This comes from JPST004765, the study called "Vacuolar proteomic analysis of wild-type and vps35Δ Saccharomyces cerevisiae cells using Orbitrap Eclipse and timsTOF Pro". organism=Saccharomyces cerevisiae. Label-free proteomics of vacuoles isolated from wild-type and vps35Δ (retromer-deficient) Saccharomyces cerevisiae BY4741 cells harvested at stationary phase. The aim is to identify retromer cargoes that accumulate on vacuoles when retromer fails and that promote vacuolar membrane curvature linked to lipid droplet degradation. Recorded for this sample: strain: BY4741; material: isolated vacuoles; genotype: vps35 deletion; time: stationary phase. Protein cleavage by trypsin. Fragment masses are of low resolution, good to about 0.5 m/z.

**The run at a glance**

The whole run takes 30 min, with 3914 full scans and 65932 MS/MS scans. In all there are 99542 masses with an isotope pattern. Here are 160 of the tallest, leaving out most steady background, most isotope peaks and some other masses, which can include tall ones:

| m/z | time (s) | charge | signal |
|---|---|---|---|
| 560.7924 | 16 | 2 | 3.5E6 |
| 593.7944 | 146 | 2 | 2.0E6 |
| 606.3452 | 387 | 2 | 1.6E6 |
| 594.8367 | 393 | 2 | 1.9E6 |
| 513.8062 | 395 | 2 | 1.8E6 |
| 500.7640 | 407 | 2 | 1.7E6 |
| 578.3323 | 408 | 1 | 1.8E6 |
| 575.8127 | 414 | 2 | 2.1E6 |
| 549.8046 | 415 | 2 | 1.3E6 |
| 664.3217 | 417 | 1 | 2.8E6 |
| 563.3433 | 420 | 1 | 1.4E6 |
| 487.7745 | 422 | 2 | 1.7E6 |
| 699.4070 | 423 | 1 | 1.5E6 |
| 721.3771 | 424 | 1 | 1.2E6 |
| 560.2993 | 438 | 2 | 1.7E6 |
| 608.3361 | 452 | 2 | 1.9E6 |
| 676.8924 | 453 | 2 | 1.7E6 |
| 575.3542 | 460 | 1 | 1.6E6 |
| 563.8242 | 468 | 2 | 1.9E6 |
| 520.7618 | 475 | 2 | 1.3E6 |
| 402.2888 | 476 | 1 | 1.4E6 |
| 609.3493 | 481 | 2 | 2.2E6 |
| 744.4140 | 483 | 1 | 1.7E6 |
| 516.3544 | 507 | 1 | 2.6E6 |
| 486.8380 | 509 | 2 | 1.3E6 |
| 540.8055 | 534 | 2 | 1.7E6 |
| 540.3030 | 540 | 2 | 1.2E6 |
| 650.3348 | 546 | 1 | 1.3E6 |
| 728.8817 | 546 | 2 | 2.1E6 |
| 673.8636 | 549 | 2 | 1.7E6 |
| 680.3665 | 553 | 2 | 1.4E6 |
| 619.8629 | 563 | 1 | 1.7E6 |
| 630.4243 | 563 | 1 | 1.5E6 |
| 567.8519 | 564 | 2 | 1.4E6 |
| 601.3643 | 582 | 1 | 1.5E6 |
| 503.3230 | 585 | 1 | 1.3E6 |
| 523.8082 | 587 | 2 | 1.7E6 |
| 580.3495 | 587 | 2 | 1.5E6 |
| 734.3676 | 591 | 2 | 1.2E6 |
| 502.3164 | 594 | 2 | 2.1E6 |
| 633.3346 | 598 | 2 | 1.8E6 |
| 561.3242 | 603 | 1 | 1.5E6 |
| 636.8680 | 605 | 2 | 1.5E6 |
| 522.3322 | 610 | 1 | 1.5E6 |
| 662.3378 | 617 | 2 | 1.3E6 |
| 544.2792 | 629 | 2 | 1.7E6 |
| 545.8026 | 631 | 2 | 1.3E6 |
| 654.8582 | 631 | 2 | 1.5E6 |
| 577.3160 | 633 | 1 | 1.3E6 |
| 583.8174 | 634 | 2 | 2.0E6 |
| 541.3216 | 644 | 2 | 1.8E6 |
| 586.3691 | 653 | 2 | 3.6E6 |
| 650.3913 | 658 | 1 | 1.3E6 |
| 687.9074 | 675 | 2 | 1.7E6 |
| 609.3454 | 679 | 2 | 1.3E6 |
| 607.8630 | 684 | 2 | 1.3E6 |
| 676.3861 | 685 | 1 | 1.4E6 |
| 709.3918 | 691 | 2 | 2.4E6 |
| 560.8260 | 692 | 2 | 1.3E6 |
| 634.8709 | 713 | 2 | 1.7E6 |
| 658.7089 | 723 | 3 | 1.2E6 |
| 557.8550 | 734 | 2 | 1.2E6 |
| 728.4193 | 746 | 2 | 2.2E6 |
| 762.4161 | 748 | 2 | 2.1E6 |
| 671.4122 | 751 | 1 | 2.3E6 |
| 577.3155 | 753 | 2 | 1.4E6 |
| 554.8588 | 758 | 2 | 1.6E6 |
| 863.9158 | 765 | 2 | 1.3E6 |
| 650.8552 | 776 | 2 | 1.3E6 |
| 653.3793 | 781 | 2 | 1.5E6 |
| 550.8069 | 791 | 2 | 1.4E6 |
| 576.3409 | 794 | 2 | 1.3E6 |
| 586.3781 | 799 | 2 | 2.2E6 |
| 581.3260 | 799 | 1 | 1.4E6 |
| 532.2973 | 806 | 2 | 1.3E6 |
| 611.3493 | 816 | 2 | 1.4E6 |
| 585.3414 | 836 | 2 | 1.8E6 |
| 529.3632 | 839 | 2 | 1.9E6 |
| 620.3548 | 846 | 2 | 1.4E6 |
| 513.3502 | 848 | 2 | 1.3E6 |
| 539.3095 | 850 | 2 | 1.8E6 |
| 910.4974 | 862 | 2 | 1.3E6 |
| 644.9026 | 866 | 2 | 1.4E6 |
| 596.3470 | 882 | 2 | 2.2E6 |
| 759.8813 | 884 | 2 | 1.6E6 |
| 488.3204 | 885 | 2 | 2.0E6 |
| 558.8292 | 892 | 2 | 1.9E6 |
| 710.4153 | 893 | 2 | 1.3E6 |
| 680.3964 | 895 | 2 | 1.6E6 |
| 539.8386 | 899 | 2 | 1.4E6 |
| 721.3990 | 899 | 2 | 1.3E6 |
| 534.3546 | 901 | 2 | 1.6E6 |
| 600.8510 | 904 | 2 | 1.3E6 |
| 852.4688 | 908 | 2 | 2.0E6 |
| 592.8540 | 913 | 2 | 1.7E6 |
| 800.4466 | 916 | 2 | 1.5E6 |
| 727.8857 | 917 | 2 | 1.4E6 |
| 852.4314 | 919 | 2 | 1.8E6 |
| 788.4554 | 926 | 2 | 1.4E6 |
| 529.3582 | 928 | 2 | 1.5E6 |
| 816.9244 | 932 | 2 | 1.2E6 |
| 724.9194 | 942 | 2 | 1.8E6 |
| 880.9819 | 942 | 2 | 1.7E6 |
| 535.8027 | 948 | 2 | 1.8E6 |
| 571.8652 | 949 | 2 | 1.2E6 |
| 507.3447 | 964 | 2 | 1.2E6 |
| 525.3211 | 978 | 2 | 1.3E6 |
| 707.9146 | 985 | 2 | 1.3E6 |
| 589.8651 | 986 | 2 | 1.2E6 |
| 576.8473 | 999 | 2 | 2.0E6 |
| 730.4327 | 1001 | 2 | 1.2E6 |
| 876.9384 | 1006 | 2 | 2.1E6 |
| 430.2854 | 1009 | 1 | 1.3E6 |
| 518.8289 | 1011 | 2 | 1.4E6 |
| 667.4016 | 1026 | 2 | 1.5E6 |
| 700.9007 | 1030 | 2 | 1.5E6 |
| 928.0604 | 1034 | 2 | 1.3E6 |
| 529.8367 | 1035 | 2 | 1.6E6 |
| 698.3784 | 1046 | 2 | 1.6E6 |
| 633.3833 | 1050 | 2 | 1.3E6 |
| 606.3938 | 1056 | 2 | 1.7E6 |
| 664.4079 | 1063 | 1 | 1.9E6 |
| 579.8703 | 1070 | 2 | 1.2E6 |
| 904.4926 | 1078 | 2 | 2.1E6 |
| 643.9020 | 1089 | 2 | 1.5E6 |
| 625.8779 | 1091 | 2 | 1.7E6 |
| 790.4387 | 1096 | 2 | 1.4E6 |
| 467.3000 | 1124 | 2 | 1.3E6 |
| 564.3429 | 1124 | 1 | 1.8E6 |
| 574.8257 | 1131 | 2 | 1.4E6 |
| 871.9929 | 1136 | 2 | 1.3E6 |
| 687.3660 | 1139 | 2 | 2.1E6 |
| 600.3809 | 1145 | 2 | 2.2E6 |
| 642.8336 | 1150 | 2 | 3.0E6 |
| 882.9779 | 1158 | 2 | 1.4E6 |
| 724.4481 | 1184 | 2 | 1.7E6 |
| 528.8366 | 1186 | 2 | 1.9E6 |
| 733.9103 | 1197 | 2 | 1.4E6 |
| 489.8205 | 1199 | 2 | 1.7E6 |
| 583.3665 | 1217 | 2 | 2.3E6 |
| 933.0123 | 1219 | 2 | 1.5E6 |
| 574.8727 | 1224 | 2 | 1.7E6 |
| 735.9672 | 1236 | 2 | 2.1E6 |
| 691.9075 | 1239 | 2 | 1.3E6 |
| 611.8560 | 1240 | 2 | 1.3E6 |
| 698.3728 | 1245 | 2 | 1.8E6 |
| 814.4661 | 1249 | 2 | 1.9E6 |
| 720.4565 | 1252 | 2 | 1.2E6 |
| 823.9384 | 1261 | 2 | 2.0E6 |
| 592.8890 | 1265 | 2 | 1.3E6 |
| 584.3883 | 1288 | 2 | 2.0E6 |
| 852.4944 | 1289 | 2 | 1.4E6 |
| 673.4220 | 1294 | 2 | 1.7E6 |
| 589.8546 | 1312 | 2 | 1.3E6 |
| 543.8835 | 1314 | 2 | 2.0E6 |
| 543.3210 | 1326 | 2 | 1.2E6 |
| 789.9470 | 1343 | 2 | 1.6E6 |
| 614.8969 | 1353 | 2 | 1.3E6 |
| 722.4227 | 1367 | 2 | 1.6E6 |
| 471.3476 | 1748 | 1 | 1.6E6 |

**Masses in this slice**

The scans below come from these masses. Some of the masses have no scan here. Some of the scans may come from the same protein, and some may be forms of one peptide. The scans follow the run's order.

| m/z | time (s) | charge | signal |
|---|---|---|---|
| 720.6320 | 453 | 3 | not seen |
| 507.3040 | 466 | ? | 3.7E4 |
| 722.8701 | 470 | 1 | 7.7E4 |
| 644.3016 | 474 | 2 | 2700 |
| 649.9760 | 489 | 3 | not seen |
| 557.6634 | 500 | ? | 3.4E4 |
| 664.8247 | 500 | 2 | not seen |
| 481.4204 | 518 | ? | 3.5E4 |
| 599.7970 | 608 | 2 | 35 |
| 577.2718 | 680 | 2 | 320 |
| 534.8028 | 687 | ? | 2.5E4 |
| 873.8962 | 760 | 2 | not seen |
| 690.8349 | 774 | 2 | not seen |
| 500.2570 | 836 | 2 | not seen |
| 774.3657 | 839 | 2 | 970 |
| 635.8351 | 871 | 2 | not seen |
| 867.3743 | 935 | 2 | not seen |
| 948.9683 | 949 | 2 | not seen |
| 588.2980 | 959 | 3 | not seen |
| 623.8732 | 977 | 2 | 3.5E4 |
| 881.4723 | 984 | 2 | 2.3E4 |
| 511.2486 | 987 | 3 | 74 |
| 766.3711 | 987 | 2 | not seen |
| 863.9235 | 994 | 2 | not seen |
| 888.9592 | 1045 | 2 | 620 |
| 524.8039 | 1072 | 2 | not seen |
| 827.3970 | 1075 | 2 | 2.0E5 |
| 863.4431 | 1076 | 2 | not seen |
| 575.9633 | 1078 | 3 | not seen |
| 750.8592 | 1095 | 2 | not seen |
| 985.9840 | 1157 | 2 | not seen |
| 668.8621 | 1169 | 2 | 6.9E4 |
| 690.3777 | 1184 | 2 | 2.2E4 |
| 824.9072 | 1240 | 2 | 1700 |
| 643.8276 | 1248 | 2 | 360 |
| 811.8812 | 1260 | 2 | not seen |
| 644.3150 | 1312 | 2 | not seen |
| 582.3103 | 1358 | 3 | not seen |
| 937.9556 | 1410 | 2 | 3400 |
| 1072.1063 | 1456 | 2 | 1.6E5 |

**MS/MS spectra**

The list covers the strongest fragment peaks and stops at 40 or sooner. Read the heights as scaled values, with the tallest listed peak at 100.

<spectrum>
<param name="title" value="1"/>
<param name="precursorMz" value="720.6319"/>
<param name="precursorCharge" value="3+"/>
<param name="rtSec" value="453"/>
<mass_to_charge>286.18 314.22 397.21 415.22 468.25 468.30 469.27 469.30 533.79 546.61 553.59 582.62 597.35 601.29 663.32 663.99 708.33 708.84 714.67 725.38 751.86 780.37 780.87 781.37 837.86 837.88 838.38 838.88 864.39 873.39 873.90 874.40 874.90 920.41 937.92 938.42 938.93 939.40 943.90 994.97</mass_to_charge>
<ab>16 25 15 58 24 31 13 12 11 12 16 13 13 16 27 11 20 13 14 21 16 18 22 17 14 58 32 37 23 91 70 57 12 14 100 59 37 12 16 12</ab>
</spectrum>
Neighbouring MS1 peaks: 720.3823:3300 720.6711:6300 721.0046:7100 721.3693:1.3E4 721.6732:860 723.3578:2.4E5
Proposed sequence: GDLEADGSSDEETEQEPHSK
Confidence: strong, 90%
Protein: Vacuolar transporter chaperone complex subunit 2 (VTC2, P43585)
Ion assignments: 468.30 [y4], 597.35 [y5], 725.38 [y6], 751.86 [y13++], 780.37 [y14++], 837.88 [y15++], 873.39 [y16++], 582.62 [y16+++], 937.92 [y17++], 663.32 [y18+++], 286.18 [b3], 415.22 [b4], 601.29 [b6], 864.39 [y16-H2O++], 397.21 [b4-H2O], 708.33 [y12++ or y6-NH3], 714.67 [precursor-H2O+++], 469.27 [y4 M+1]

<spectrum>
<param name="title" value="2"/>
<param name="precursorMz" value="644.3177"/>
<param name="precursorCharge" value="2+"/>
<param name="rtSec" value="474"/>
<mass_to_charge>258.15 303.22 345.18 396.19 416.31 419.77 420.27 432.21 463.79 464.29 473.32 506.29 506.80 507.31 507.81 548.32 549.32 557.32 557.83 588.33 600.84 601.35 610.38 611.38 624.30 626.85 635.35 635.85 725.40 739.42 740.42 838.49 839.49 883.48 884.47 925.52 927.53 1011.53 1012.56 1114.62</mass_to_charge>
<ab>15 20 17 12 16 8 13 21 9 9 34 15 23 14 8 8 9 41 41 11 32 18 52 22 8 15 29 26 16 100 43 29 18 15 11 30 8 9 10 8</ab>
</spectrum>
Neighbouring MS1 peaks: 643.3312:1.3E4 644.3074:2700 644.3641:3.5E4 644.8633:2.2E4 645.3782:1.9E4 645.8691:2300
Proposed sequence: SSTSSVEHGLGAR
Confidence: very strong, 99%
Protein: Vacuolar transporter chaperone complex subunit 2 (VTC2, P43585)
Ion assignments: 303.22 [y3], 416.31 [y4], 473.32 [y5], 610.38 [y6], 739.42 [y7], 838.49 [y8], 419.77 [y8++], 925.52 [y9], 1012.56 [y10], 506.80 [y10++], 600.84 [y12++], 549.32 [b6], 258.15 [b3-H2O], 345.18 [b4-H2O], 432.21 [b5-H2O], 548.32 [y11-H2O++ or b12-H2O++], 557.32 [y11++ or b12++], 635.35 [precursor-H2O++], 611.38 [y6 M+1], 740.42 [y7 M+1], 839.49 [y8 M+1]

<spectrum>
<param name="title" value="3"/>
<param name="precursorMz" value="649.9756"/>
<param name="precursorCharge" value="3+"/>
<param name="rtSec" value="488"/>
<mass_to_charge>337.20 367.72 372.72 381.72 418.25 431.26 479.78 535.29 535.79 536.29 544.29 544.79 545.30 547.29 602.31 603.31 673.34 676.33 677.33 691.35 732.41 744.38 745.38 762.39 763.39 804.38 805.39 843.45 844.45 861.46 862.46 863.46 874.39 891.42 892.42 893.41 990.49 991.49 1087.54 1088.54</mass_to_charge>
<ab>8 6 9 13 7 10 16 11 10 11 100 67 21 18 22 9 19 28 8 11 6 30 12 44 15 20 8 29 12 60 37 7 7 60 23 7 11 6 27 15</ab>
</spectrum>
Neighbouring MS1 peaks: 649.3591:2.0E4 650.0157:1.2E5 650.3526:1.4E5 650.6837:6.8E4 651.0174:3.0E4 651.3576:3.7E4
Proposed sequence: EPQHQAAVPVSQEENER
Confidence: very strong, 99%
Protein: Vacuolar transporter chaperone complex subunit 2 (VTC2, P43585)
Ion assignments: 418.25 [y3], 547.29 [y4], 676.33 [y5], 804.38 [y6], 891.42 [y7], 990.49 [y8], 1087.54 [y9], 544.29 [y9++], 691.35 [b6], 762.39 [b7], 381.72 [b7++], 431.26 [b8++], 479.78 [b9++], 874.39 [y7-NH3], 535.29 [y9-H2O++], 337.20 [b3-H2O], 602.31 [b5-H2O], 673.34 [b6-H2O], 744.38 [b7-H2O], 843.45 [b8-H2O], 861.46 [b8 or y15++], 677.33 [y5 M+1], 763.39 [b7 M+1], 805.39 [y6 M+1], 844.45 [b8-H2O M+1], 892.42 [y7 M+1], 991.49 [y8 M+1], 1088.54 [y9 M+1]

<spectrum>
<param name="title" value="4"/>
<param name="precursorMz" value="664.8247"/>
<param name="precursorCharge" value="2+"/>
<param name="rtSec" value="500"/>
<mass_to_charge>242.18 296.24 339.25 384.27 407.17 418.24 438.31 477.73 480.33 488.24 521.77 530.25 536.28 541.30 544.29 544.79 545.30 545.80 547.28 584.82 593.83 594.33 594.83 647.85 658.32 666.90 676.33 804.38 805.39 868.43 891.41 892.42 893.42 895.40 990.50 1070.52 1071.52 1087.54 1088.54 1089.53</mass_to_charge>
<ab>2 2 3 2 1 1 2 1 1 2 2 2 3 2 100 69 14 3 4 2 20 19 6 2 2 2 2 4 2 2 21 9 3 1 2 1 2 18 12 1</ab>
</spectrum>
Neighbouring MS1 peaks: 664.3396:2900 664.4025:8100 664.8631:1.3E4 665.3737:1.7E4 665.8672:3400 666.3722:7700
Against scan 3, the neutral mass is about 619.27 Da lighter. The peaks in common include that scan's y3, y4, y5, y6, y7, y9 and y9++.
Proposed sequence: AAVPVSQEENER
Confidence: very strong, 99%
Protein: Vacuolar transporter chaperone complex subunit 2 (VTC2, P43585)
Ion assignments: 418.24 [y3], 547.28 [y4], 676.33 [y5], 804.38 [y6], 891.41 [y7], 1087.54 [y9], 544.29 [y9++], 593.83 [y10++], 242.18 [b3], 339.25 [b4], 438.31 [b5], 530.25 [y4-NH3], 658.32 [y5-H2O], 805.39 [y6 M+1], 892.42 [y7 M+1], 1088.54 [y9 M+1]

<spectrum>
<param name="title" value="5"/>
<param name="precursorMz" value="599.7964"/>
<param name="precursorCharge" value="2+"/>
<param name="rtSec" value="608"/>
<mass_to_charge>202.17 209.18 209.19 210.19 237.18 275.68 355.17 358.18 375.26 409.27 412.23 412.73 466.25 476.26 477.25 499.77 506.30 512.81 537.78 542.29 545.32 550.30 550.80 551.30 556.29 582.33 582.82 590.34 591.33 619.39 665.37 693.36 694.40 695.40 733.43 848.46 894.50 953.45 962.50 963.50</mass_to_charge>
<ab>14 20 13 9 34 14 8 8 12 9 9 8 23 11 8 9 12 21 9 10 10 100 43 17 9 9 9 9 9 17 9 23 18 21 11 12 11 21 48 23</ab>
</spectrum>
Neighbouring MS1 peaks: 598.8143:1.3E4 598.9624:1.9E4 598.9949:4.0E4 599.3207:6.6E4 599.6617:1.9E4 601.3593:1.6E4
Proposed sequence: VHNDNLMEVK
Confidence: very strong, 99%
Protein: Vacuolar transporter chaperone complex subunit 2 (VTC2, P43585)
Ion assignments: 375.26 [y3], 506.30 [y4], 619.39 [y5], 733.43 [y6], 848.46 [y7], 962.50 [y8], 550.30 [y9++], 237.18 [b2], 466.25 [b4], 693.36 [b6], 412.73 [b7++], 953.45 [b8], 209.18 [a2], 665.37 [a6], 358.18 [y3-NH3 or y6-H2O++], 963.50 [y8 M+1]

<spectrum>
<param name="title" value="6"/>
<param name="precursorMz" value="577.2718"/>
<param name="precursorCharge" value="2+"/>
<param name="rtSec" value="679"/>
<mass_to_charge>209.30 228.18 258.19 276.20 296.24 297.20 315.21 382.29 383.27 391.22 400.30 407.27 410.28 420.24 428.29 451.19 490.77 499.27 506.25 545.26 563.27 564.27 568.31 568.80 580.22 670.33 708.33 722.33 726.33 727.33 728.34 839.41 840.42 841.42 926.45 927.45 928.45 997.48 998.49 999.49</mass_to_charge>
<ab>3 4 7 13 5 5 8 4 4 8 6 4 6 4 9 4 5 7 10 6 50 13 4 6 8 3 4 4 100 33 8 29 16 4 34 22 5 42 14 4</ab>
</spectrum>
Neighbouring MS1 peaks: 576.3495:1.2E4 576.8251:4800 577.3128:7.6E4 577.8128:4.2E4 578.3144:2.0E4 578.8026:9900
Proposed sequence: GVASLYGDDEK
Confidence: very strong, 99%
Protein: Vacuolar transporter chaperone complex subunit 2 (VTC2, P43585)
Ion assignments: 276.20 [y2], 391.22 [y3], 506.25 [y4], 563.27 [y5], 726.33 [y6], 839.41 [y7], 420.24 [y7++], 926.45 [y8], 997.48 [y9], 499.27 [y9++], 228.18 [b3], 315.21 [b4], 428.29 [b5], 258.19 [y2-H2O], 545.26 [y5-H2O], 708.33 [y6-H2O], 410.28 [b5-H2O], 400.30 [a5], 568.31 [precursor-H2O++], 564.27 [y5 M+1], 727.33 [y6 M+1], 840.42 [y7 M+1], 927.45 [y8 M+1], 998.49 [y9 M+1]

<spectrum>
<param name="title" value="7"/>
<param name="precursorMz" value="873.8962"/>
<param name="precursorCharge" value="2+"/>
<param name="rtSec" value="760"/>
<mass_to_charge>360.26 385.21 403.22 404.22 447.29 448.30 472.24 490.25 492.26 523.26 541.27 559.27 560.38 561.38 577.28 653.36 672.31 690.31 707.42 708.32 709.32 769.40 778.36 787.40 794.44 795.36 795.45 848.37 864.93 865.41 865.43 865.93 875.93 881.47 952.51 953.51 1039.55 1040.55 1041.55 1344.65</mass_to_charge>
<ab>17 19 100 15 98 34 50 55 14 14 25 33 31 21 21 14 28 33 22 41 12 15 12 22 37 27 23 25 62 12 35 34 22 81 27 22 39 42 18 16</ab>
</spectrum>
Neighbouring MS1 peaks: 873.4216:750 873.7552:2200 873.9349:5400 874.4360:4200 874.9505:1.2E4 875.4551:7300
Proposed sequence: SSLDSSMSASSM[Oxidation]ISNVK
Confidence: very strong, 99%
Protein: Vacuolar transporter chaperone complex subunit 2 (VTC2, P43585)
Ion assignments: 360.26 [y3], 447.29 [y4], 560.38 [y5], 707.42 [y6], 794.44 [y7], 881.47 [y8], 952.51 [y9], 1039.55 [y10], 1344.65 [y13], 403.22 [b4], 490.25 [b5], 577.28 [b6], 708.32 [b7], 795.36 [b8], 1040.55 [b11], 385.21 [b4-H2O], 472.24 [b5-H2O], 559.27 [b6-H2O], 690.31 [b7-H2O], 848.37 [b9-H2O], 864.93 [precursor-H2O++], 404.22 [b4 M+1], 448.30 [y4 M+1], 709.32 [b7 M+1], 1041.55 [b11 M+1]

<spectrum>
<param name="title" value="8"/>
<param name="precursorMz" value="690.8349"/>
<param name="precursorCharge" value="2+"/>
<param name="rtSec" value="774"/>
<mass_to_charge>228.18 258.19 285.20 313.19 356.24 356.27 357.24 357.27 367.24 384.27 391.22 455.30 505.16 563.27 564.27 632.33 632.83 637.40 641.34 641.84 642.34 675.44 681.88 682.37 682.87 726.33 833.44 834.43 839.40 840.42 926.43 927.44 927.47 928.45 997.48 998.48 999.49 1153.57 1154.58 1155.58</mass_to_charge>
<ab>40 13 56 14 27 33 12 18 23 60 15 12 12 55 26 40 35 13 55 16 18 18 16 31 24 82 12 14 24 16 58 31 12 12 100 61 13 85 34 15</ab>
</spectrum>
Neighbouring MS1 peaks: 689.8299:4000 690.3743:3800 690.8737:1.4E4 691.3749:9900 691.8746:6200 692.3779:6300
Against scan 6, the neutral mass is about 227.13 Da heavier. The peaks in common include scan 6's y3, y5, y6, y7, y8 and y9. Shifted by that mass: scan 6's b3 to 455.30 (b5 here).
Proposed sequence: VQGVASLYGDDEK
Confidence: very strong, 99%
Protein: Vacuolar transporter chaperone complex subunit 2 (VTC2, P43585)
Ion assignments: 391.22 [y3], 563.27 [y5], 726.33 [y6], 839.40 [y7], 926.43 [y8], 997.48 [y9], 1153.57 [y11], 641.34 [y12++], 228.18 [b2], 285.20 [b3], 384.27 [b4], 455.30 [b5], 258.19 [y2-H2O], 367.24 [b4-NH3], 637.40 [b7-H2O], 356.27 [a4], 681.88 [precursor-H2O++], 564.27 [y5 M+1], 840.42 [y7 M+1], 927.44 [y8 M+1], 998.48 [y9 M+1], 1154.58 [y11 M+1]

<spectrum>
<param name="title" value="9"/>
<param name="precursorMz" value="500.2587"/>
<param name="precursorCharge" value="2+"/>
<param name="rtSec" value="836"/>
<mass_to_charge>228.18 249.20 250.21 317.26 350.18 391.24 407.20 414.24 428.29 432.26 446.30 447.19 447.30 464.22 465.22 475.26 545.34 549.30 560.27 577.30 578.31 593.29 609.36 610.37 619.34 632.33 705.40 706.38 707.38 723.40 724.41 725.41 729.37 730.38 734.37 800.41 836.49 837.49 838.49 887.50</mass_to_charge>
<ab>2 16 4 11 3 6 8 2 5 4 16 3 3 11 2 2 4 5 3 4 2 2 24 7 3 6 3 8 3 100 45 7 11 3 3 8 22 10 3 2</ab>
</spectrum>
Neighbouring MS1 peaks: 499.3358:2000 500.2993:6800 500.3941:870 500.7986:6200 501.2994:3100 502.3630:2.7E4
Proposed sequence: YINYEGLK
Confidence: very strong, 99%
Protein: Vacuolar transporter chaperone complex subunit 2 (VTC2, P43585)
Ion assignments: 317.26 [y3], 446.30 [y4], 609.36 [y5], 723.40 [y6], 836.49 [y7], 391.24 [b3], 428.29 [y4-H2O], 705.40 [y6-H2O], 706.38 [y6-NH3], 249.20 [a2], 447.19 [y4 M+1], 610.37 [y5 M+1], 707.38 [y6-NH3 M+1], 724.41 [y6 M+1], 837.49 [y7 M+1]

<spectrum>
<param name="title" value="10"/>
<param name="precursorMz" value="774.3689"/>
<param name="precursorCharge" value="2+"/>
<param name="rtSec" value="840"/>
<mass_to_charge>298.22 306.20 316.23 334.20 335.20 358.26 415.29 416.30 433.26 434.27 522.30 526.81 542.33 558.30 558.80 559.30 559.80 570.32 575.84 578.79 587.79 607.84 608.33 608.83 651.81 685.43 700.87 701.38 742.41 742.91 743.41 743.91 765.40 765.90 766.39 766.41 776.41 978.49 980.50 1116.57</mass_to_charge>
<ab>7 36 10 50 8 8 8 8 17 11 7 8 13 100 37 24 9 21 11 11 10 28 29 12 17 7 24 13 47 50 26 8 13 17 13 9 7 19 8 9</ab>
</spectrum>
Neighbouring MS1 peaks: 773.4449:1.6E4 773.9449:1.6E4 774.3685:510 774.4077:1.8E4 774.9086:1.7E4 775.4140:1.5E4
Proposed sequence: FWVHNDNLM[Oxidation]EVK
Confidence: very strong, 99%
Protein: Vacuolar transporter chaperone complex subunit 2 (VTC2, P43585)
Ion assignments: 522.30 [y4], 978.49 [y8], 558.30 [y9++], 607.84 [y10++], 700.87 [y11++], 334.20 [b2], 433.26 [b3], 570.32 [b4], 651.81 [b10++], 358.26 [y3-NH3], 316.23 [b2-H2O], 415.29 [b3-H2O], 416.30 [b3-NH3], 306.20 [a2], 542.33 [a4], 765.40 [precursor-H2O++]

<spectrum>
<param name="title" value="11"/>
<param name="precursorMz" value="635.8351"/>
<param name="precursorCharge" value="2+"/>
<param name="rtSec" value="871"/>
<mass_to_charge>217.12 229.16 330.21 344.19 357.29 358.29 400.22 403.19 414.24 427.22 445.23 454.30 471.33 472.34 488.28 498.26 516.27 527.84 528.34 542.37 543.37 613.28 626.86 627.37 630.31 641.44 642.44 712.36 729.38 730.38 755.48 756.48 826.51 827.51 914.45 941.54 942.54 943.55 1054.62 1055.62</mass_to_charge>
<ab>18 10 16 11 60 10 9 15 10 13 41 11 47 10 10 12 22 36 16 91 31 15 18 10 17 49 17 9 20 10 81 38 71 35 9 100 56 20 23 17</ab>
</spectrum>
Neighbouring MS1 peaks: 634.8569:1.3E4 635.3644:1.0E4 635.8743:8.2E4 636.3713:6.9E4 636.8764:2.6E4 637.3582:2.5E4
Proposed sequence: TDIDANVANPLK
Confidence: very strong, 99%
Protein: Vacuolar transporter chaperone complex subunit 2 (VTC2, P43585)
Ion assignments: 357.29 [y3], 471.33 [y4], 542.37 [y5], 641.44 [y6], 755.48 [y7], 826.51 [y8], 414.24 [y8++], 941.54 [y9], 1054.62 [y10], 527.84 [y10++], 217.12 [b2], 330.21 [b3], 445.23 [b4], 516.27 [b5], 630.31 [b6], 729.38 [b7], 914.45 [b9], 454.30 [y4-NH3], 427.22 [b4-H2O], 498.26 [b5-H2O], 613.28 [b6-NH3], 712.36 [b7-NH3], 488.28 [a5], 626.86 [precursor-H2O++], 358.29 [y3 M+1], 472.34 [y4 M+1], 543.37 [y5 M+1], 642.44 [y6 M+1], 730.38 [b7 M+1], 756.48 [y7 M+1], 827.51 [y8 M+1], 942.54 [y9 M+1], 1055.62 [y10 M+1]

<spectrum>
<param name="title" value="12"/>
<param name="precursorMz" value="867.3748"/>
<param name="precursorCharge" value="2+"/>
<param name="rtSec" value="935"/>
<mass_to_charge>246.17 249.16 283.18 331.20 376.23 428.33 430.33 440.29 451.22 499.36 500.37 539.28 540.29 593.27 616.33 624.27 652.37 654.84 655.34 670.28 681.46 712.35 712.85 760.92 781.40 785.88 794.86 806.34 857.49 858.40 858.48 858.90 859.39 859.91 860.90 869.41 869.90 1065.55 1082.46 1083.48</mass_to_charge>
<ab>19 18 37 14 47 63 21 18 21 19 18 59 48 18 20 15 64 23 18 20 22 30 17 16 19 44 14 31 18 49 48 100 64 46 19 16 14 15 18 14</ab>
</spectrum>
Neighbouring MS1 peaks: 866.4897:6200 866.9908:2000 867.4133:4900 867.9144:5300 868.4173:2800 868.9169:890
Proposed sequence: YFDNEHFELYNDK
Confidence: very strong, 99%
Protein: Vacuolar transporter chaperone complex subunit 2 (VTC2, P43585)
Ion assignments: 376.23 [y3], 539.28 [y4], 652.37 [y5], 781.40 [y6], 1065.55 [y8], 654.84 [y10++], 712.35 [y11++], 785.88 [y12++], 806.34 [b6], 1082.46 [b8], 283.18 [a2], 858.40 [precursor-H2O++], 1083.48 [b8 M+1]

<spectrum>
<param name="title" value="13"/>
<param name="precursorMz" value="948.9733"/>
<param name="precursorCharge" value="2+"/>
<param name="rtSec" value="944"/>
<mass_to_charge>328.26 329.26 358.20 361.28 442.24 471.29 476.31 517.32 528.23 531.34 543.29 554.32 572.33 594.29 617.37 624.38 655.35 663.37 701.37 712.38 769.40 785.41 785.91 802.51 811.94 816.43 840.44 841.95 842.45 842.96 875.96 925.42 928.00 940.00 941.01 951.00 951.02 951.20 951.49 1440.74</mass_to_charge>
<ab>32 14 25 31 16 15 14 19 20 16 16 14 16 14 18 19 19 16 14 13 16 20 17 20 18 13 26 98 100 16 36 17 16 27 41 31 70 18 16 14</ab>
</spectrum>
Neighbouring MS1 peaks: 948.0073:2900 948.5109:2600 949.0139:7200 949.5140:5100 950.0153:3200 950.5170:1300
Proposed sequence: TLIEDEATGKSEFDLTK
Confidence: very strong, 99%
Protein: Vacuolar transporter chaperone complex subunit 2 (VTC2, P43585)
Ion assignments: 361.28 [y3], 476.31 [y4], 663.37 [y12++], 1440.74 [y13], 785.41 [y14++], 841.95 [y15++], 328.26 [b3], 572.33 [b5], 701.37 [b6], 875.96 [b16++], 554.32 [b5-H2O], 940.00 [precursor-H2O++]

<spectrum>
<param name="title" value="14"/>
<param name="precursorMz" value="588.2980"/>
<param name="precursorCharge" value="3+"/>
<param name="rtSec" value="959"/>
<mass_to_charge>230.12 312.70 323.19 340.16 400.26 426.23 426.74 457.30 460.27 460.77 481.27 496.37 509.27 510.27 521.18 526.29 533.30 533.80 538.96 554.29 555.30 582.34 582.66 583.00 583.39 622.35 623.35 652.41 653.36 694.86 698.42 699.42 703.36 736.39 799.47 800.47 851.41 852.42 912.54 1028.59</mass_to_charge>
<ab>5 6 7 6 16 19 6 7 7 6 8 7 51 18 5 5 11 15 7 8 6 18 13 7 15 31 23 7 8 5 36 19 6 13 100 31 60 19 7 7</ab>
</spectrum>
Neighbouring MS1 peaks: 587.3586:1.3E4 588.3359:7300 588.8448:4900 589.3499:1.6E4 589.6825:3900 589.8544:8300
Proposed sequence: HGQWLNDLTN[Deamidated]SHLVK
Confidence: very strong, 98%
Protein: Vacuolar transporter chaperone complex subunit 2 (VTC2, P43585)
Ion assignments: 496.37 [y4], 583.39 [y5], 698.42 [y6], 799.47 [y7], 400.26 [y7++], 912.54 [y8], 323.19 [b3], 509.27 [b4], 622.35 [b5], 736.39 [b6], 851.41 [b7], 426.23 [b7++], 533.30 [b9++], 582.66 [precursor-H2O+++], 510.27 [b4 M+1], 699.42 [y6 M+1], 800.47 [y7 M+1], 852.42 [b7 M+1]

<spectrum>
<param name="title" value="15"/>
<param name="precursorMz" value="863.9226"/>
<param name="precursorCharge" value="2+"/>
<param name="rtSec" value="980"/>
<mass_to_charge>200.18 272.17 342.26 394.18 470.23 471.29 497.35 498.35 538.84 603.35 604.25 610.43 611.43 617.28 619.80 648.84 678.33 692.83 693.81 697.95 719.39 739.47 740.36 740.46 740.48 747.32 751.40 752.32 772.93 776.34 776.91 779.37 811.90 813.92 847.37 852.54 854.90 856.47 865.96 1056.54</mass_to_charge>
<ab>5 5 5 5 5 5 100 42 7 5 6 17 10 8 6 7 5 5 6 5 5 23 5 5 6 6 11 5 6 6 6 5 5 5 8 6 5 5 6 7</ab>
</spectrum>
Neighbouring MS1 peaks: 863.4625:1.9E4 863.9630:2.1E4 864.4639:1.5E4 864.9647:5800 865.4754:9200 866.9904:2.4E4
Proposed sequence: GVDSEEEEIELPPGVK
Confidence: strong, 90%
Protein: Vacuolar transporter chaperone complex subunit 2 (VTC2, P43585)
Ion assignments: 497.35 [y5], 610.43 [y6], 739.47 [y7], 852.54 [y8], 272.17 [b3], 617.28 [b6], 470.23 [b5-H2O], 847.37 [a8], 854.90 [precursor-H2O++], 498.35 [y5 M+1], 740.36 [y7 M+1]

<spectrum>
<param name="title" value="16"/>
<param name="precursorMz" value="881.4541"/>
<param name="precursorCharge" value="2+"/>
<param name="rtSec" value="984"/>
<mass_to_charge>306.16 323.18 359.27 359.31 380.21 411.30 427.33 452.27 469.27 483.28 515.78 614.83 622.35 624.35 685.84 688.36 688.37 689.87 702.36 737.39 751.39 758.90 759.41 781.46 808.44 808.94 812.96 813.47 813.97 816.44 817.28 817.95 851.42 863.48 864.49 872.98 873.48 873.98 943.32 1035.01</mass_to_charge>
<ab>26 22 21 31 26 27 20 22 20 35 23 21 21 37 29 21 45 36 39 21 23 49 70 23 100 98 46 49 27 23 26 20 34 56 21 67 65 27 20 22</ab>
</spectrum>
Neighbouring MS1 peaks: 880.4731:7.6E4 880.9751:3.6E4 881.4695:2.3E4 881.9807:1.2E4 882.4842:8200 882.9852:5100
Compared with scan 14, this peptide measures about 0.98 Da lighter. Shared peaks include that scan's b3, b5 and b7.
Proposed sequence: HGQWLNDLTNSHLVK
Confidence: very strong, 99%
Protein: Vacuolar transporter chaperone complex subunit 2 (VTC2, P43585)
Ion assignments: 359.31 [y3], 812.96 [y14++], 323.18 [b3], 622.35 [b5], 851.42 [b7], 702.36 [b12++], 758.90 [b13++], 808.44 [b14++], 781.46 [y7-NH3], 306.16 [b3-NH3]

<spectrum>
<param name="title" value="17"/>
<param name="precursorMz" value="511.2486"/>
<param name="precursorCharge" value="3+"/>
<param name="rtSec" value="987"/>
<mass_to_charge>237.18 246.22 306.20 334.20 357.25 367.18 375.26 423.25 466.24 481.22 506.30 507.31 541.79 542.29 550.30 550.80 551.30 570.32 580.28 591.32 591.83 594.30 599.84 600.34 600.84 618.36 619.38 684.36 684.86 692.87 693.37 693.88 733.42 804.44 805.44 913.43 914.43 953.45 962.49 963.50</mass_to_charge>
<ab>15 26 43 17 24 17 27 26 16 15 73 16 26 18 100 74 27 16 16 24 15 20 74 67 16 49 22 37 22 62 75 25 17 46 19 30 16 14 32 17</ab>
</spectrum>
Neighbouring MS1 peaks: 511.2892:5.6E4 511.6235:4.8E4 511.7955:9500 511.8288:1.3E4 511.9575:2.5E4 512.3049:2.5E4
Compared with scan 10, this peptide measures about 16.00 Da lighter. The peaks in common include scan 10's b2 and b4. Shifted by that mass, divided by the ion's charge: that scan's y4 to 506.30, y8 to 962.49, y9++ to 550.30, y10++ to 599.84, y11++ to 692.87.
Proposed sequence: FWVHNDNLMEVK
Confidence: very strong, 99%
Protein: Vacuolar transporter chaperone complex subunit 2 (VTC2, P43585)
Ion assignments: 246.22 [y2], 375.26 [y3], 506.30 [y4], 619.38 [y5], 733.42 [y6], 962.49 [y8], 550.30 [y9++], 599.84 [y10++], 692.87 [y11++], 334.20 [b2], 570.32 [b4], 684.36 [b5], 913.43 [b7], 357.25 [y3-H2O], 306.20 [a2], 542.29 [a4], 367.18 [y6++ or y9+++], 507.31 [y4 M+1], 914.43 [b7 M+1], 963.50 [y8 M+1]

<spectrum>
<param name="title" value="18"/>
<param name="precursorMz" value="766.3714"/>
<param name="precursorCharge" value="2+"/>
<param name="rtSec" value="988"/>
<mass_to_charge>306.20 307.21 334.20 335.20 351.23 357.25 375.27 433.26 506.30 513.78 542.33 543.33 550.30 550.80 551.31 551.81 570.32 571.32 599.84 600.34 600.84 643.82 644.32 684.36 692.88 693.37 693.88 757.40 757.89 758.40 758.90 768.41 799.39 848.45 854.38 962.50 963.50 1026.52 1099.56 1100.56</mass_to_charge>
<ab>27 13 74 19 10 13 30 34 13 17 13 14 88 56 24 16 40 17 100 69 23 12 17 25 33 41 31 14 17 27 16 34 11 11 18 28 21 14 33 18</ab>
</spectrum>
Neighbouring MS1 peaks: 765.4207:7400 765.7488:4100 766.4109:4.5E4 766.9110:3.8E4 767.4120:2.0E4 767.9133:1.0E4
Same neutral mass as scan 17, at another charge and at about the same time. Recurring here: scan 17's b4, b5, y3, y4, y8, y9++, y10++ and y11++.
Proposed sequence: FWVHNDNLMEVK
Confidence: very strong, 99%
Protein: Vacuolar transporter chaperone complex subunit 2 (VTC2, P43585)
Ion assignments: 375.27 [y3], 506.30 [y4], 848.45 [y7], 962.50 [y8], 1099.56 [y9], 550.30 [y9++], 599.84 [y10++], 692.88 [y11++], 334.20 [b2], 433.26 [b3], 570.32 [b4], 684.36 [b5], 799.39 [b6], 1026.52 [b8], 513.78 [b8++], 643.82 [b10++], 357.25 [y3-H2O], 306.20 [a2], 542.33 [a4], 757.40 [precursor-H2O++], 571.32 [b4 M+1], 963.50 [y8 M+1], 1100.56 [y9 M+1]

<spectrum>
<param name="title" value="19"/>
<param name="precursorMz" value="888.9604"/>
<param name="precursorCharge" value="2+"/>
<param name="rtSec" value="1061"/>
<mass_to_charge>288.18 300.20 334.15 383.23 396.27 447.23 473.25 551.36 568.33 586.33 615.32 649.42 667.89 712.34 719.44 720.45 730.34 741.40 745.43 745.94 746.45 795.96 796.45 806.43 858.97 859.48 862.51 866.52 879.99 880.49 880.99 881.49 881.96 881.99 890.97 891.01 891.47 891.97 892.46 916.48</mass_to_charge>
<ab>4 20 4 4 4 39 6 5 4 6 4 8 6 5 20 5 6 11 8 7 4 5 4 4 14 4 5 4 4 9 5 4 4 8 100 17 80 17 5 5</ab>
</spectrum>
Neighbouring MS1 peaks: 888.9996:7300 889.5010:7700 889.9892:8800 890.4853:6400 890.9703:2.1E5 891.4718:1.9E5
Proposed sequence: WTGQLSDKPDIFLEK
Confidence: strong, 90%
Protein: Vacuolar transporter chaperone complex subunit 2 (VTC2, P43585)
Ion assignments: 649.42 [y5], 745.43 [y13++], 795.96 [y14++], 288.18 [b2], 473.25 [b4], 586.33 [b5], 916.48 [b8], 568.33 [b5-H2O], 879.99 [precursor-H2O++]

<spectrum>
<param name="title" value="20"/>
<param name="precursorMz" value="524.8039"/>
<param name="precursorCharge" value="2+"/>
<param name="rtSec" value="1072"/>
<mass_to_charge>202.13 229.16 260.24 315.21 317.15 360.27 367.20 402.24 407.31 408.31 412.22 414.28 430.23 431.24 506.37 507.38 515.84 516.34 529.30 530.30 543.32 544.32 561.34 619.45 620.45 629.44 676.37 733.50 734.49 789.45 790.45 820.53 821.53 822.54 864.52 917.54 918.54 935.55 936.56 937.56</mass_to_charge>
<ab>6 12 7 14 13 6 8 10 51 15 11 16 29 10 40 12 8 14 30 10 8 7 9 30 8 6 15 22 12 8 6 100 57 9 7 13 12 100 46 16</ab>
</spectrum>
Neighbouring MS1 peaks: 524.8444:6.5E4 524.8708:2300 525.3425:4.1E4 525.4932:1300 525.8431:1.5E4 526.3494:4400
Proposed sequence: IDSNIVFIK
Confidence: very strong, 99%
Protein: Vacuolar transporter chaperone complex subunit 2 (VTC2, P43585)
Ion assignments: 260.24 [y2], 407.31 [y3], 506.37 [y4], 619.45 [y5], 733.50 [y6], 367.20 [y6++], 820.53 [y7], 935.55 [y8], 229.16 [b2], 430.23 [b4], 543.32 [b5], 789.45 [b7], 917.54 [y8-H2O], 412.22 [b4-H2O], 515.84 [precursor-H2O++], 408.31 [y3 M+1], 431.24 [b4 M+1], 507.38 [y4 M+1], 620.45 [y5 M+1], 734.49 [y6 M+1], 821.53 [y7 M+1], 936.56 [y8 M+1]

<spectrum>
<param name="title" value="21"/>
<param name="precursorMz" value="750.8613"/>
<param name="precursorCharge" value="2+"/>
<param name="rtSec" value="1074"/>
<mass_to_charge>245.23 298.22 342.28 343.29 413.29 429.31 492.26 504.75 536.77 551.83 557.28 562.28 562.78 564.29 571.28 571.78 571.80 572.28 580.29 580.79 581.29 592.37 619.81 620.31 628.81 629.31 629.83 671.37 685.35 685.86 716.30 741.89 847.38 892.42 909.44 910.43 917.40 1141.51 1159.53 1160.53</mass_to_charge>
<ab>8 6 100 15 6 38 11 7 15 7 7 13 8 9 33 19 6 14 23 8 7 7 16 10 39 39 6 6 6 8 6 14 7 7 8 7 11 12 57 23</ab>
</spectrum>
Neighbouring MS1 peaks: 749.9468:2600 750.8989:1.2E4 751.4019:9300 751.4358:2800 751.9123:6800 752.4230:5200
Proposed sequence: ELPSHSEEYSPLL
Confidence: very strong, 99%
Protein: Vacuolar transporter chaperone complex subunit 2 (VTC2, P43585)
Ion assignments: 245.23 [y2], 342.28 [y3], 429.31 [y4], 592.37 [y5], 564.29 [b5], 909.44 [b8], 536.77 [b9++], 1159.53 [b10], 580.29 [b10++], 628.81 [b11++], 685.35 [b12++], 892.42 [b8-NH3], 1141.51 [b10-H2O], 571.28 [b10-H2O++], 619.81 [b11-H2O++], 741.89 [precursor-H2O++], 1160.53 [b10 M+1]

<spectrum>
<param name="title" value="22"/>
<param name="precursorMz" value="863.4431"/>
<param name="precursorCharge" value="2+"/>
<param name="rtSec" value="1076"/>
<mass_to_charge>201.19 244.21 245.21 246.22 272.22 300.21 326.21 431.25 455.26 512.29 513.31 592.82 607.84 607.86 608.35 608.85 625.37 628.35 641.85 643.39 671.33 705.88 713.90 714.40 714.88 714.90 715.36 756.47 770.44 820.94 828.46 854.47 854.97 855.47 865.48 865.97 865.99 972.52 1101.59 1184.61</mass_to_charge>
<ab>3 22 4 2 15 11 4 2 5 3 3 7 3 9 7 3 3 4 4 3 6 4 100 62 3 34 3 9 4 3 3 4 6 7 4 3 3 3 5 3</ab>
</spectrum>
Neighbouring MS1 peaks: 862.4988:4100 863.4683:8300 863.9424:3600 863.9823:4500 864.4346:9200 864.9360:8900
Proposed sequence: WLPDLETDIRQDPK
Confidence: very strong, 98%
Protein: Vacuolar transporter chaperone complex subunit 2 (VTC2, P43585)
Ion assignments: 244.21 [y2], 643.39 [y5], 756.47 [y6], 972.52 [y8], 1101.59 [y9], 607.86 [y10++], 713.90 [y12++], 770.44 [y13++], 300.21 [b2], 512.29 [b4], 855.47 [b7], 272.22 [a2]

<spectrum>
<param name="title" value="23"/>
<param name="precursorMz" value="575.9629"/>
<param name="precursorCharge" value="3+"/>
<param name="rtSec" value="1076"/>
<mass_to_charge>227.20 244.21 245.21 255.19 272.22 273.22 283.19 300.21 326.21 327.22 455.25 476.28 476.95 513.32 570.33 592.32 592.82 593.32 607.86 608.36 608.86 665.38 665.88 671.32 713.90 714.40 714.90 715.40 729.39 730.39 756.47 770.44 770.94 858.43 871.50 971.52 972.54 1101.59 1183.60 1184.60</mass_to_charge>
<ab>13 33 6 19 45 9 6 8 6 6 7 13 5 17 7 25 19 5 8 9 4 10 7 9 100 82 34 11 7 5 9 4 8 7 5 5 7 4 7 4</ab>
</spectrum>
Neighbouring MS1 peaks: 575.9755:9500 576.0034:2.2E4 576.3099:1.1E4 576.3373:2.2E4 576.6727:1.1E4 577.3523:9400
Same neutral mass as scan 22, at another charge and at about the same time. Recurring here: that scan's b2, y2, y6, y8, y9, y10++, y12++ and y13++.
Proposed sequence: WLPDLETDIRQDPK
Confidence: very strong, 99%
Protein: Vacuolar transporter chaperone complex subunit 2 (VTC2, P43585)
Ion assignments: 244.21 [y2], 756.47 [y6], 871.50 [y7], 972.54 [y8], 1101.59 [y9], 607.86 [y10++], 665.38 [y11++], 713.90 [y12++], 476.28 [y12+++], 770.44 [y13++], 300.21 [b2], 227.20 [y2-NH3], 476.95 [b8-H2O++], 272.22 [a2], 570.33 [precursor-H2O+++]

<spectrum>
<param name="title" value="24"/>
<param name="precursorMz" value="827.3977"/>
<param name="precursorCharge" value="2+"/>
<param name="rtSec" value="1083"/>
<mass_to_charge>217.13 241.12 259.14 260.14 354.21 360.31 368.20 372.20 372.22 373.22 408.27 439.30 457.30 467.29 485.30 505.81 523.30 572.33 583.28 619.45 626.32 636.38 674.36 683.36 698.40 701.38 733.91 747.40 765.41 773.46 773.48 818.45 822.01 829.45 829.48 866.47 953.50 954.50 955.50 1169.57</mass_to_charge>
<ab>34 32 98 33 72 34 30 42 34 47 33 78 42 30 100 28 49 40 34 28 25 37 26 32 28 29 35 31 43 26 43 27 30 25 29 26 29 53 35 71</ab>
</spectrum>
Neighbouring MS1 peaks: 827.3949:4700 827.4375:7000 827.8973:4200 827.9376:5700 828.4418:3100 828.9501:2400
Proposed sequence: EELLSESTELDNFK
Confidence: very strong, 99%
Protein: Vacuolar transporter chaperone complex subunit 2 (VTC2, P43585)
Ion assignments: 408.27 [y3], 523.30 [y4], 636.38 [y5], 765.41 [y6], 866.47 [y7], 953.50 [y8], 1169.57 [y10], 698.40 [y12++], 259.14 [b2], 372.20 [b3], 485.30 [b4], 572.33 [b5], 701.38 [b6], 241.12 [b2-H2O], 354.21 [b3-H2O], 467.29 [b4-H2O], 683.36 [b6-H2O], 457.30 [a4], 818.45 [precursor-H2O++]

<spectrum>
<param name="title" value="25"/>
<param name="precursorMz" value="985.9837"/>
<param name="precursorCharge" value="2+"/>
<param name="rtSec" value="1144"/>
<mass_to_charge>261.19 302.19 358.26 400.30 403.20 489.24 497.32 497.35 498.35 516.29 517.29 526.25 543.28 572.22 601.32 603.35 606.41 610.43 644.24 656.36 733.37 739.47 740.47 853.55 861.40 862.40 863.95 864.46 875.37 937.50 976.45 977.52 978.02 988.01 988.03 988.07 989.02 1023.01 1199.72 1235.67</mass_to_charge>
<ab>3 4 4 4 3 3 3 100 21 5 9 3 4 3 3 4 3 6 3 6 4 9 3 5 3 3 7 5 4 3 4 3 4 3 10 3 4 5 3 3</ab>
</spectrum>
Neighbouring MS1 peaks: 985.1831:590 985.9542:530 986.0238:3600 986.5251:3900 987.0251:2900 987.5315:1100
Against scan 15, this peptide measures about 244.12 Da heavier. Recurring here: scan 15's y5, y6 and y7. Shifted by that mass: that scan's b3 to 516.29 (b5 here), b6 to 861.40 (b8 here).
Proposed sequence: LMGVDSEEEEIELPPGVK
Confidence: very strong, 99%
Protein: Vacuolar transporter chaperone complex subunit 2 (VTC2, P43585)
Ion assignments: 400.30 [y4], 497.35 [y5], 610.43 [y6], 739.47 [y7], 863.95 [y16++], 302.19 [b3], 516.29 [b5], 603.35 [b6], 861.40 [b8], 740.47 [y7 M+1]

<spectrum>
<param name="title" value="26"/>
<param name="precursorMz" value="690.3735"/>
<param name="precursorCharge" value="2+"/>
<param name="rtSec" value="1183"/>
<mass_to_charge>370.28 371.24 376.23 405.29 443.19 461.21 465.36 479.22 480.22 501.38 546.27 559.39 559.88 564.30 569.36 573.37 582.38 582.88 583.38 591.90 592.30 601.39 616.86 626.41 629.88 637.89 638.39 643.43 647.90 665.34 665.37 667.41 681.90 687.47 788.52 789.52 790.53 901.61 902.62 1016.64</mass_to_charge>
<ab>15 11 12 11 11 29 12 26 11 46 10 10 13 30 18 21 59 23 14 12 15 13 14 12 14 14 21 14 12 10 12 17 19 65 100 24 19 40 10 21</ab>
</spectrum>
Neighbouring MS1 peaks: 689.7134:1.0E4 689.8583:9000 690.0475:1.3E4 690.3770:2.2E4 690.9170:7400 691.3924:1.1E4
Proposed sequence: SEFDLTK[Carboxymethyl]LQLK
Confidence: moderate, 70%
Other candidates: other - very weak, 30%
Protein: Vacuolar transporter chaperone complex subunit 2 (VTC2, P43585), if the peptide is right
Ion assignments: 501.38 [y4], 687.47 [y5], 788.52 [y6], 901.61 [y7], 1016.64 [y8], 582.38 [y9++], 479.22 [b4], 592.30 [b5], 370.28 [y3-H2O], 461.21 [b4-H2O], 564.30 [a5], 665.37 [a6], 480.22 [b4 M+1], 789.52 [y6 M+1], 902.62 [y7 M+1]

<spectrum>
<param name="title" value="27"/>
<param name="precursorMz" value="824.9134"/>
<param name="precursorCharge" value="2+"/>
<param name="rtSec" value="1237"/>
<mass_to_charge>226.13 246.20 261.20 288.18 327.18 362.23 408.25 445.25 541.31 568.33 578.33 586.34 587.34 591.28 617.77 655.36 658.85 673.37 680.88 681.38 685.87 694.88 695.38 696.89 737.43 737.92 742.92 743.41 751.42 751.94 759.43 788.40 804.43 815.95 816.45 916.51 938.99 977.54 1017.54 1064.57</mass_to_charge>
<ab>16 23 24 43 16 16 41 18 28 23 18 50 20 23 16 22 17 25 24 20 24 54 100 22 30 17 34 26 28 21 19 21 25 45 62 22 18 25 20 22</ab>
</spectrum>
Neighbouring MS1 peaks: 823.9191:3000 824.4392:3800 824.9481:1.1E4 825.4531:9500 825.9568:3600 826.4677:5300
Against scan 19, the neutral mass is about 128.09 Da lighter. The peaks in common include that scan's b2, b5 and b8. Moved by the same mass, divided by the ion's charge: that scan's y13++ to 681.38 (y12++ here).
Proposed sequence: WTGQLSDKPDIFLE
Confidence: very strong, 99%
Protein: Vacuolar transporter chaperone complex subunit 2 (VTC2, P43585)
Ion assignments: 261.20 [y2], 408.25 [y3], 681.38 [y12++], 288.18 [b2], 586.34 [b5], 673.37 [b6], 788.40 [b7], 916.51 [b8], 694.88 [b12++], 751.42 [b13++], 327.18 [b3-H2O], 568.33 [b5-H2O], 655.36 [b6-H2O], 445.25 [a4], 815.95 [precursor-H2O++], 587.34 [b5 M+1]

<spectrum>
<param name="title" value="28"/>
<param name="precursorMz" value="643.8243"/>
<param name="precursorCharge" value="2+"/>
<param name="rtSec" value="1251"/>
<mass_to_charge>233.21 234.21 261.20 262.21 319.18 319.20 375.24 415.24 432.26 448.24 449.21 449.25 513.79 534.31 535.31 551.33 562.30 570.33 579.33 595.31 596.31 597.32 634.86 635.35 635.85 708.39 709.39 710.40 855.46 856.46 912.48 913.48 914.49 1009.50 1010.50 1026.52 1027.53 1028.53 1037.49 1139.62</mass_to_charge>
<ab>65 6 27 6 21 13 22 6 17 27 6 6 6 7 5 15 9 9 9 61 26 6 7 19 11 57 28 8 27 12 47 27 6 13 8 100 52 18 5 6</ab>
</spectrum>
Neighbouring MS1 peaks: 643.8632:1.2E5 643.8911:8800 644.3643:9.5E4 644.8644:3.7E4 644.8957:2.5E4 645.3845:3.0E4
Proposed sequence: FINGFIFEGDK
Confidence: very strong, 99%
Protein: Vacuolar transporter chaperone complex subunit 2 (VTC2, P43585)
Ion assignments: 262.21 [y2], 319.18 [y3], 448.24 [y4], 595.31 [y5], 708.39 [y6], 855.46 [y7], 912.48 [y8], 1026.52 [y9], 513.79 [y9++], 1139.62 [y10], 570.33 [y10++], 261.20 [b2], 375.24 [b3], 432.26 [b4], 579.33 [b5], 1009.50 [y9-NH3], 415.24 [b4-NH3], 562.30 [b5-NH3], 233.21 [a2], 551.33 [a5], 634.86 [precursor-H2O++], 449.21 [y4 M+1], 596.31 [y5 M+1], 709.39 [y6 M+1], 856.46 [y7 M+1], 913.48 [y8 M+1], 1010.50 [y9-NH3 M+1], 1027.53 [y9 M+1]

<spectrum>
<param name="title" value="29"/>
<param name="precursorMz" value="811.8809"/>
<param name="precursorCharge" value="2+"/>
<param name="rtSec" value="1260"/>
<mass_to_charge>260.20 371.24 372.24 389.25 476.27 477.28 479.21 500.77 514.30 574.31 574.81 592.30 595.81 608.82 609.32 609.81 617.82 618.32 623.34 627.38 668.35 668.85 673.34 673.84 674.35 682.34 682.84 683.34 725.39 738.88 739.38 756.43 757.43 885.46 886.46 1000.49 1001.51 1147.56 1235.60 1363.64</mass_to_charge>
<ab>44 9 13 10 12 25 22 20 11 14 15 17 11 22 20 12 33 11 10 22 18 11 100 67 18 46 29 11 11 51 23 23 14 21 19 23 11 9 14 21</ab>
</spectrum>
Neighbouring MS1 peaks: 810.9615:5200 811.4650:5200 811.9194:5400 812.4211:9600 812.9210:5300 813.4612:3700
Proposed sequence: DLERLEEDFSEIQ
Confidence: very strong, 99%
Protein: Vacuolar transporter chaperone complex subunit 2 (VTC2, P43585)
Ion assignments: 260.20 [y2], 389.25 [y3], 476.27 [y4], 623.34 [y5], 514.30 [b4], 627.38 [b5], 756.43 [b6], 885.46 [b7], 1000.49 [b8], 500.77 [b8++], 1147.56 [b9], 574.31 [b9++], 617.82 [b10++], 1363.64 [b11], 682.34 [b11++], 738.88 [b12++], 371.24 [y3-H2O], 372.24 [y3-NH3], 609.32 [b5-H2O], 739.38 [b6-NH3], 673.34 [b11-H2O++], 757.43 [b6 M+1], 1001.51 [b8 M+1]

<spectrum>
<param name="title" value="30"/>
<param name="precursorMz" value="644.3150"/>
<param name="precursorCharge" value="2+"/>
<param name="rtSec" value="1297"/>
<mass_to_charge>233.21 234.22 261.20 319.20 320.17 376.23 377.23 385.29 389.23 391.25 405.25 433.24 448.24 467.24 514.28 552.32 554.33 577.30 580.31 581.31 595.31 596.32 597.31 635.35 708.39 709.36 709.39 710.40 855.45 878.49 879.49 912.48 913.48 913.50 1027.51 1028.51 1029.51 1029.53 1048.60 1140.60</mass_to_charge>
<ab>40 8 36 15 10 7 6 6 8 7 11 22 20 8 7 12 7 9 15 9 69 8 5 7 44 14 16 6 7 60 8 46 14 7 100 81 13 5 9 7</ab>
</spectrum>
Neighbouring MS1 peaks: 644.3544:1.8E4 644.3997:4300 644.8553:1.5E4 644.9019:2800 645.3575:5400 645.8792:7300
Compared with scan 28, the neutral mass is about 0.98 Da heavier. Recurring here: that scan's b2, y3, y4, y5, y6, y7, y8 and y9++.
Proposed sequence: FIN[Deamidated]GFIFEGDK
Confidence: very strong, 99%
Protein: Vacuolar transporter chaperone complex subunit 2 (VTC2, P43585)
Ion assignments: 319.20 [y3], 448.24 [y4], 595.31 [y5], 708.39 [y6], 855.45 [y7], 912.48 [y8], 1027.51 [y9], 514.28 [y9++], 1140.60 [y10], 261.20 [b2], 376.23 [b3], 433.24 [b4], 580.31 [b5], 577.30 [y5-H2O], 233.21 [a2], 405.25 [a4], 552.32 [a5], 635.35 [precursor-H2O++], 596.32 [y5 M+1], 709.36 [y6 M+1], 913.48 [y8 M+1], 1028.51 [y9 M+1]

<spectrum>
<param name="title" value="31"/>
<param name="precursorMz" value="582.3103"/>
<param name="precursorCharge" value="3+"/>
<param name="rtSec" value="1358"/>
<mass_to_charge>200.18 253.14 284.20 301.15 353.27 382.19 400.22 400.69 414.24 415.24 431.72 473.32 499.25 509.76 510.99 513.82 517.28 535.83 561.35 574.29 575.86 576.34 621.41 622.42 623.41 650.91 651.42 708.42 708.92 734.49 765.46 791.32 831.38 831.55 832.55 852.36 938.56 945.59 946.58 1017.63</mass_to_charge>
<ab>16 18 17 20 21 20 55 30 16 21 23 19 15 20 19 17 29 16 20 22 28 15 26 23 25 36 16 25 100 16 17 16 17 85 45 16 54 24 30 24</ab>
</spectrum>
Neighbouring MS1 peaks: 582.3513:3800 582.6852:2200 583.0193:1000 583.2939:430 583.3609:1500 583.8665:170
Proposed sequence: TDIDANVANPLK[Carboxymethyl]FLR
Confidence: very weak, 35%
Other candidates: other - moderate, 65%
Protein: Vacuolar transporter chaperone complex subunit 2 (VTC2, P43585), if the peptide is right
Ion assignments: 621.41 [y4], 734.49 [y5], 831.55 [y6], 945.59 [y7], 473.32 [y7++], 650.91 [y11++], 708.42 [y12++], 400.69 [b8++], 576.34 [precursor-H2O+++], 832.55 [y6 M+1]

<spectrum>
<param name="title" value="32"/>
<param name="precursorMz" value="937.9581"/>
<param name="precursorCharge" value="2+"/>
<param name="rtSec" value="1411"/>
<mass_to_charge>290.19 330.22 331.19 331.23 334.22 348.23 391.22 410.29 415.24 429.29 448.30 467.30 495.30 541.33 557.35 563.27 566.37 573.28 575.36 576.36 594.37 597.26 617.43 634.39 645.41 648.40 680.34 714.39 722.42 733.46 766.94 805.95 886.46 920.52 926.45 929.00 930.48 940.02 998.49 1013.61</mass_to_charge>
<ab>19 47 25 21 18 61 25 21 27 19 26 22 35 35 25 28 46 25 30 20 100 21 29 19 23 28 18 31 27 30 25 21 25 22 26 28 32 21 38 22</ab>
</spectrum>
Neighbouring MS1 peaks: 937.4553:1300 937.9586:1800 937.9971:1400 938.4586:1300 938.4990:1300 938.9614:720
Compared with scan 8, this peptide measures about 494.25 Da heavier. The peaks in common include scan 8's y3, y5 and y8. Shifted by that mass: scan 8's b2 to 722.42 (b6 here).
Proposed sequence: FSIFVQGVASLYGDDEK
Confidence: strong, 90%
Protein: Vacuolar transporter chaperone complex subunit 2 (VTC2, P43585)
Ion assignments: 391.22 [y3], 563.27 [y5], 926.45 [y8], 348.23 [b3], 495.30 [b4], 594.37 [b5], 722.42 [b6], 330.22 [b3-H2O], 467.30 [a4], 566.37 [a5], 929.00 [precursor-H2O++]

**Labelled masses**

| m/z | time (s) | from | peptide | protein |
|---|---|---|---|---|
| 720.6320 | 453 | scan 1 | GDLEADGSSDEETEQEPHSK | VTC2 |
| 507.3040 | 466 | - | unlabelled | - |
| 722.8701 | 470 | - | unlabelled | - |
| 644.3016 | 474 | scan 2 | SSTSSVEHGLGAR | VTC2 |
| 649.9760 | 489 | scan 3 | EPQHQAAVPVSQEENER | VTC2 |
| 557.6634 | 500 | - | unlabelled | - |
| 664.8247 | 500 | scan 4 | AAVPVSQEENER | VTC2 |
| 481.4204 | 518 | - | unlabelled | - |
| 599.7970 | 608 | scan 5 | VHNDNLMEVK | VTC2 |
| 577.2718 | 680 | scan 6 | GVASLYGDDEK | VTC2 |
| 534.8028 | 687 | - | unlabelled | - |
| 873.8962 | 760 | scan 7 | SSLDSSMSASSM[Oxidation]ISNVK | VTC2 |
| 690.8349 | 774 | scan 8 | VQGVASLYGDDEK | VTC2 |
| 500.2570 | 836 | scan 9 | YINYEGLK | VTC2 |
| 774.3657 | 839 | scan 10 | FWVHNDNLM[Oxidation]EVK | VTC2 |
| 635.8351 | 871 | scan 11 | TDIDANVANPLK | VTC2 |
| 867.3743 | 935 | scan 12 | YFDNEHFELYNDK | VTC2 |
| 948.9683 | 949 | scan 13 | TLIEDEATGKSEFDLTK | VTC2 |
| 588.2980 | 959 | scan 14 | HGQWLNDLTN[Deamidated]SHLVK | VTC2 |
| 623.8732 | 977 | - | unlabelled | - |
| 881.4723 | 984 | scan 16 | HGQWLNDLTNSHLVK | VTC2 |
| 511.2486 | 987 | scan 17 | FWVHNDNLMEVK | VTC2 |
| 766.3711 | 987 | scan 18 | FWVHNDNLMEVK | VTC2 |
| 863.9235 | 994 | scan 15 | GVDSEEEEIELPPGVK | VTC2 |
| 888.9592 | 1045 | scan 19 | WTGQLSDKPDIFLEK | VTC2 |
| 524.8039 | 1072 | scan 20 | IDSNIVFIK | VTC2 |
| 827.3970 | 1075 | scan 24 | EELLSESTELDNFK | VTC2 |
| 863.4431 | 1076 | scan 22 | WLPDLETDIRQDPK | VTC2 |
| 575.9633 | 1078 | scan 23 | WLPDLETDIRQDPK | VTC2 |
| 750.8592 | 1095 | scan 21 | ELPSHSEEYSPLL | VTC2 |
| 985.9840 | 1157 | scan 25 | LMGVDSEEEEIELPPGVK | VTC2 |
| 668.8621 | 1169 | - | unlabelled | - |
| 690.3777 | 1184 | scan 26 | SEFDLTK[Carboxymethyl]LQLK (uncertain) | VTC2, if the peptide is right |
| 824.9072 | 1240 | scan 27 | WTGQLSDKPDIFLE | VTC2 |
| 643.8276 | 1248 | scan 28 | FINGFIFEGDK | VTC2 |
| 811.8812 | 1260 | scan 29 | DLERLEEDFSEIQ | VTC2 |
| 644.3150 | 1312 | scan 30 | FIN[Deamidated]GFIFEGDK | VTC2 |
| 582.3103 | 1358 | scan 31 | TDIDANVANPLK[Carboxymethyl]FLR (only a guess) | VTC2, if the peptide is right |
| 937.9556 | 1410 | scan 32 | FSIFVQGVASLYGDDEK | VTC2 |
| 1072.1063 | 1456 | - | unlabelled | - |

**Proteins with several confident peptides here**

- Scans 1, 2, 3, 4, 5, 6, 7, 8, 9, 10, 11, 12, 13, 14, 15, 16, 17, 18, 19, 20, 21, 22, 23, 24, 25, 27, 28, 29, 30 and 32: 25 peptides of Vacuolar transporter chaperone complex subunit 2 (VTC2, P43585). These scans cover residues 19-26, 105-118, 152-164, 208-219, 260-272, 282-294, 308-322, 324-340, 347-357, 376-388, 421-429, 448-459, 480-496, 501-515, 520-536, 543-556, 587-603, 608-627 and 652-669 of its 828 residues. Scans 26 and 31 may belong here too.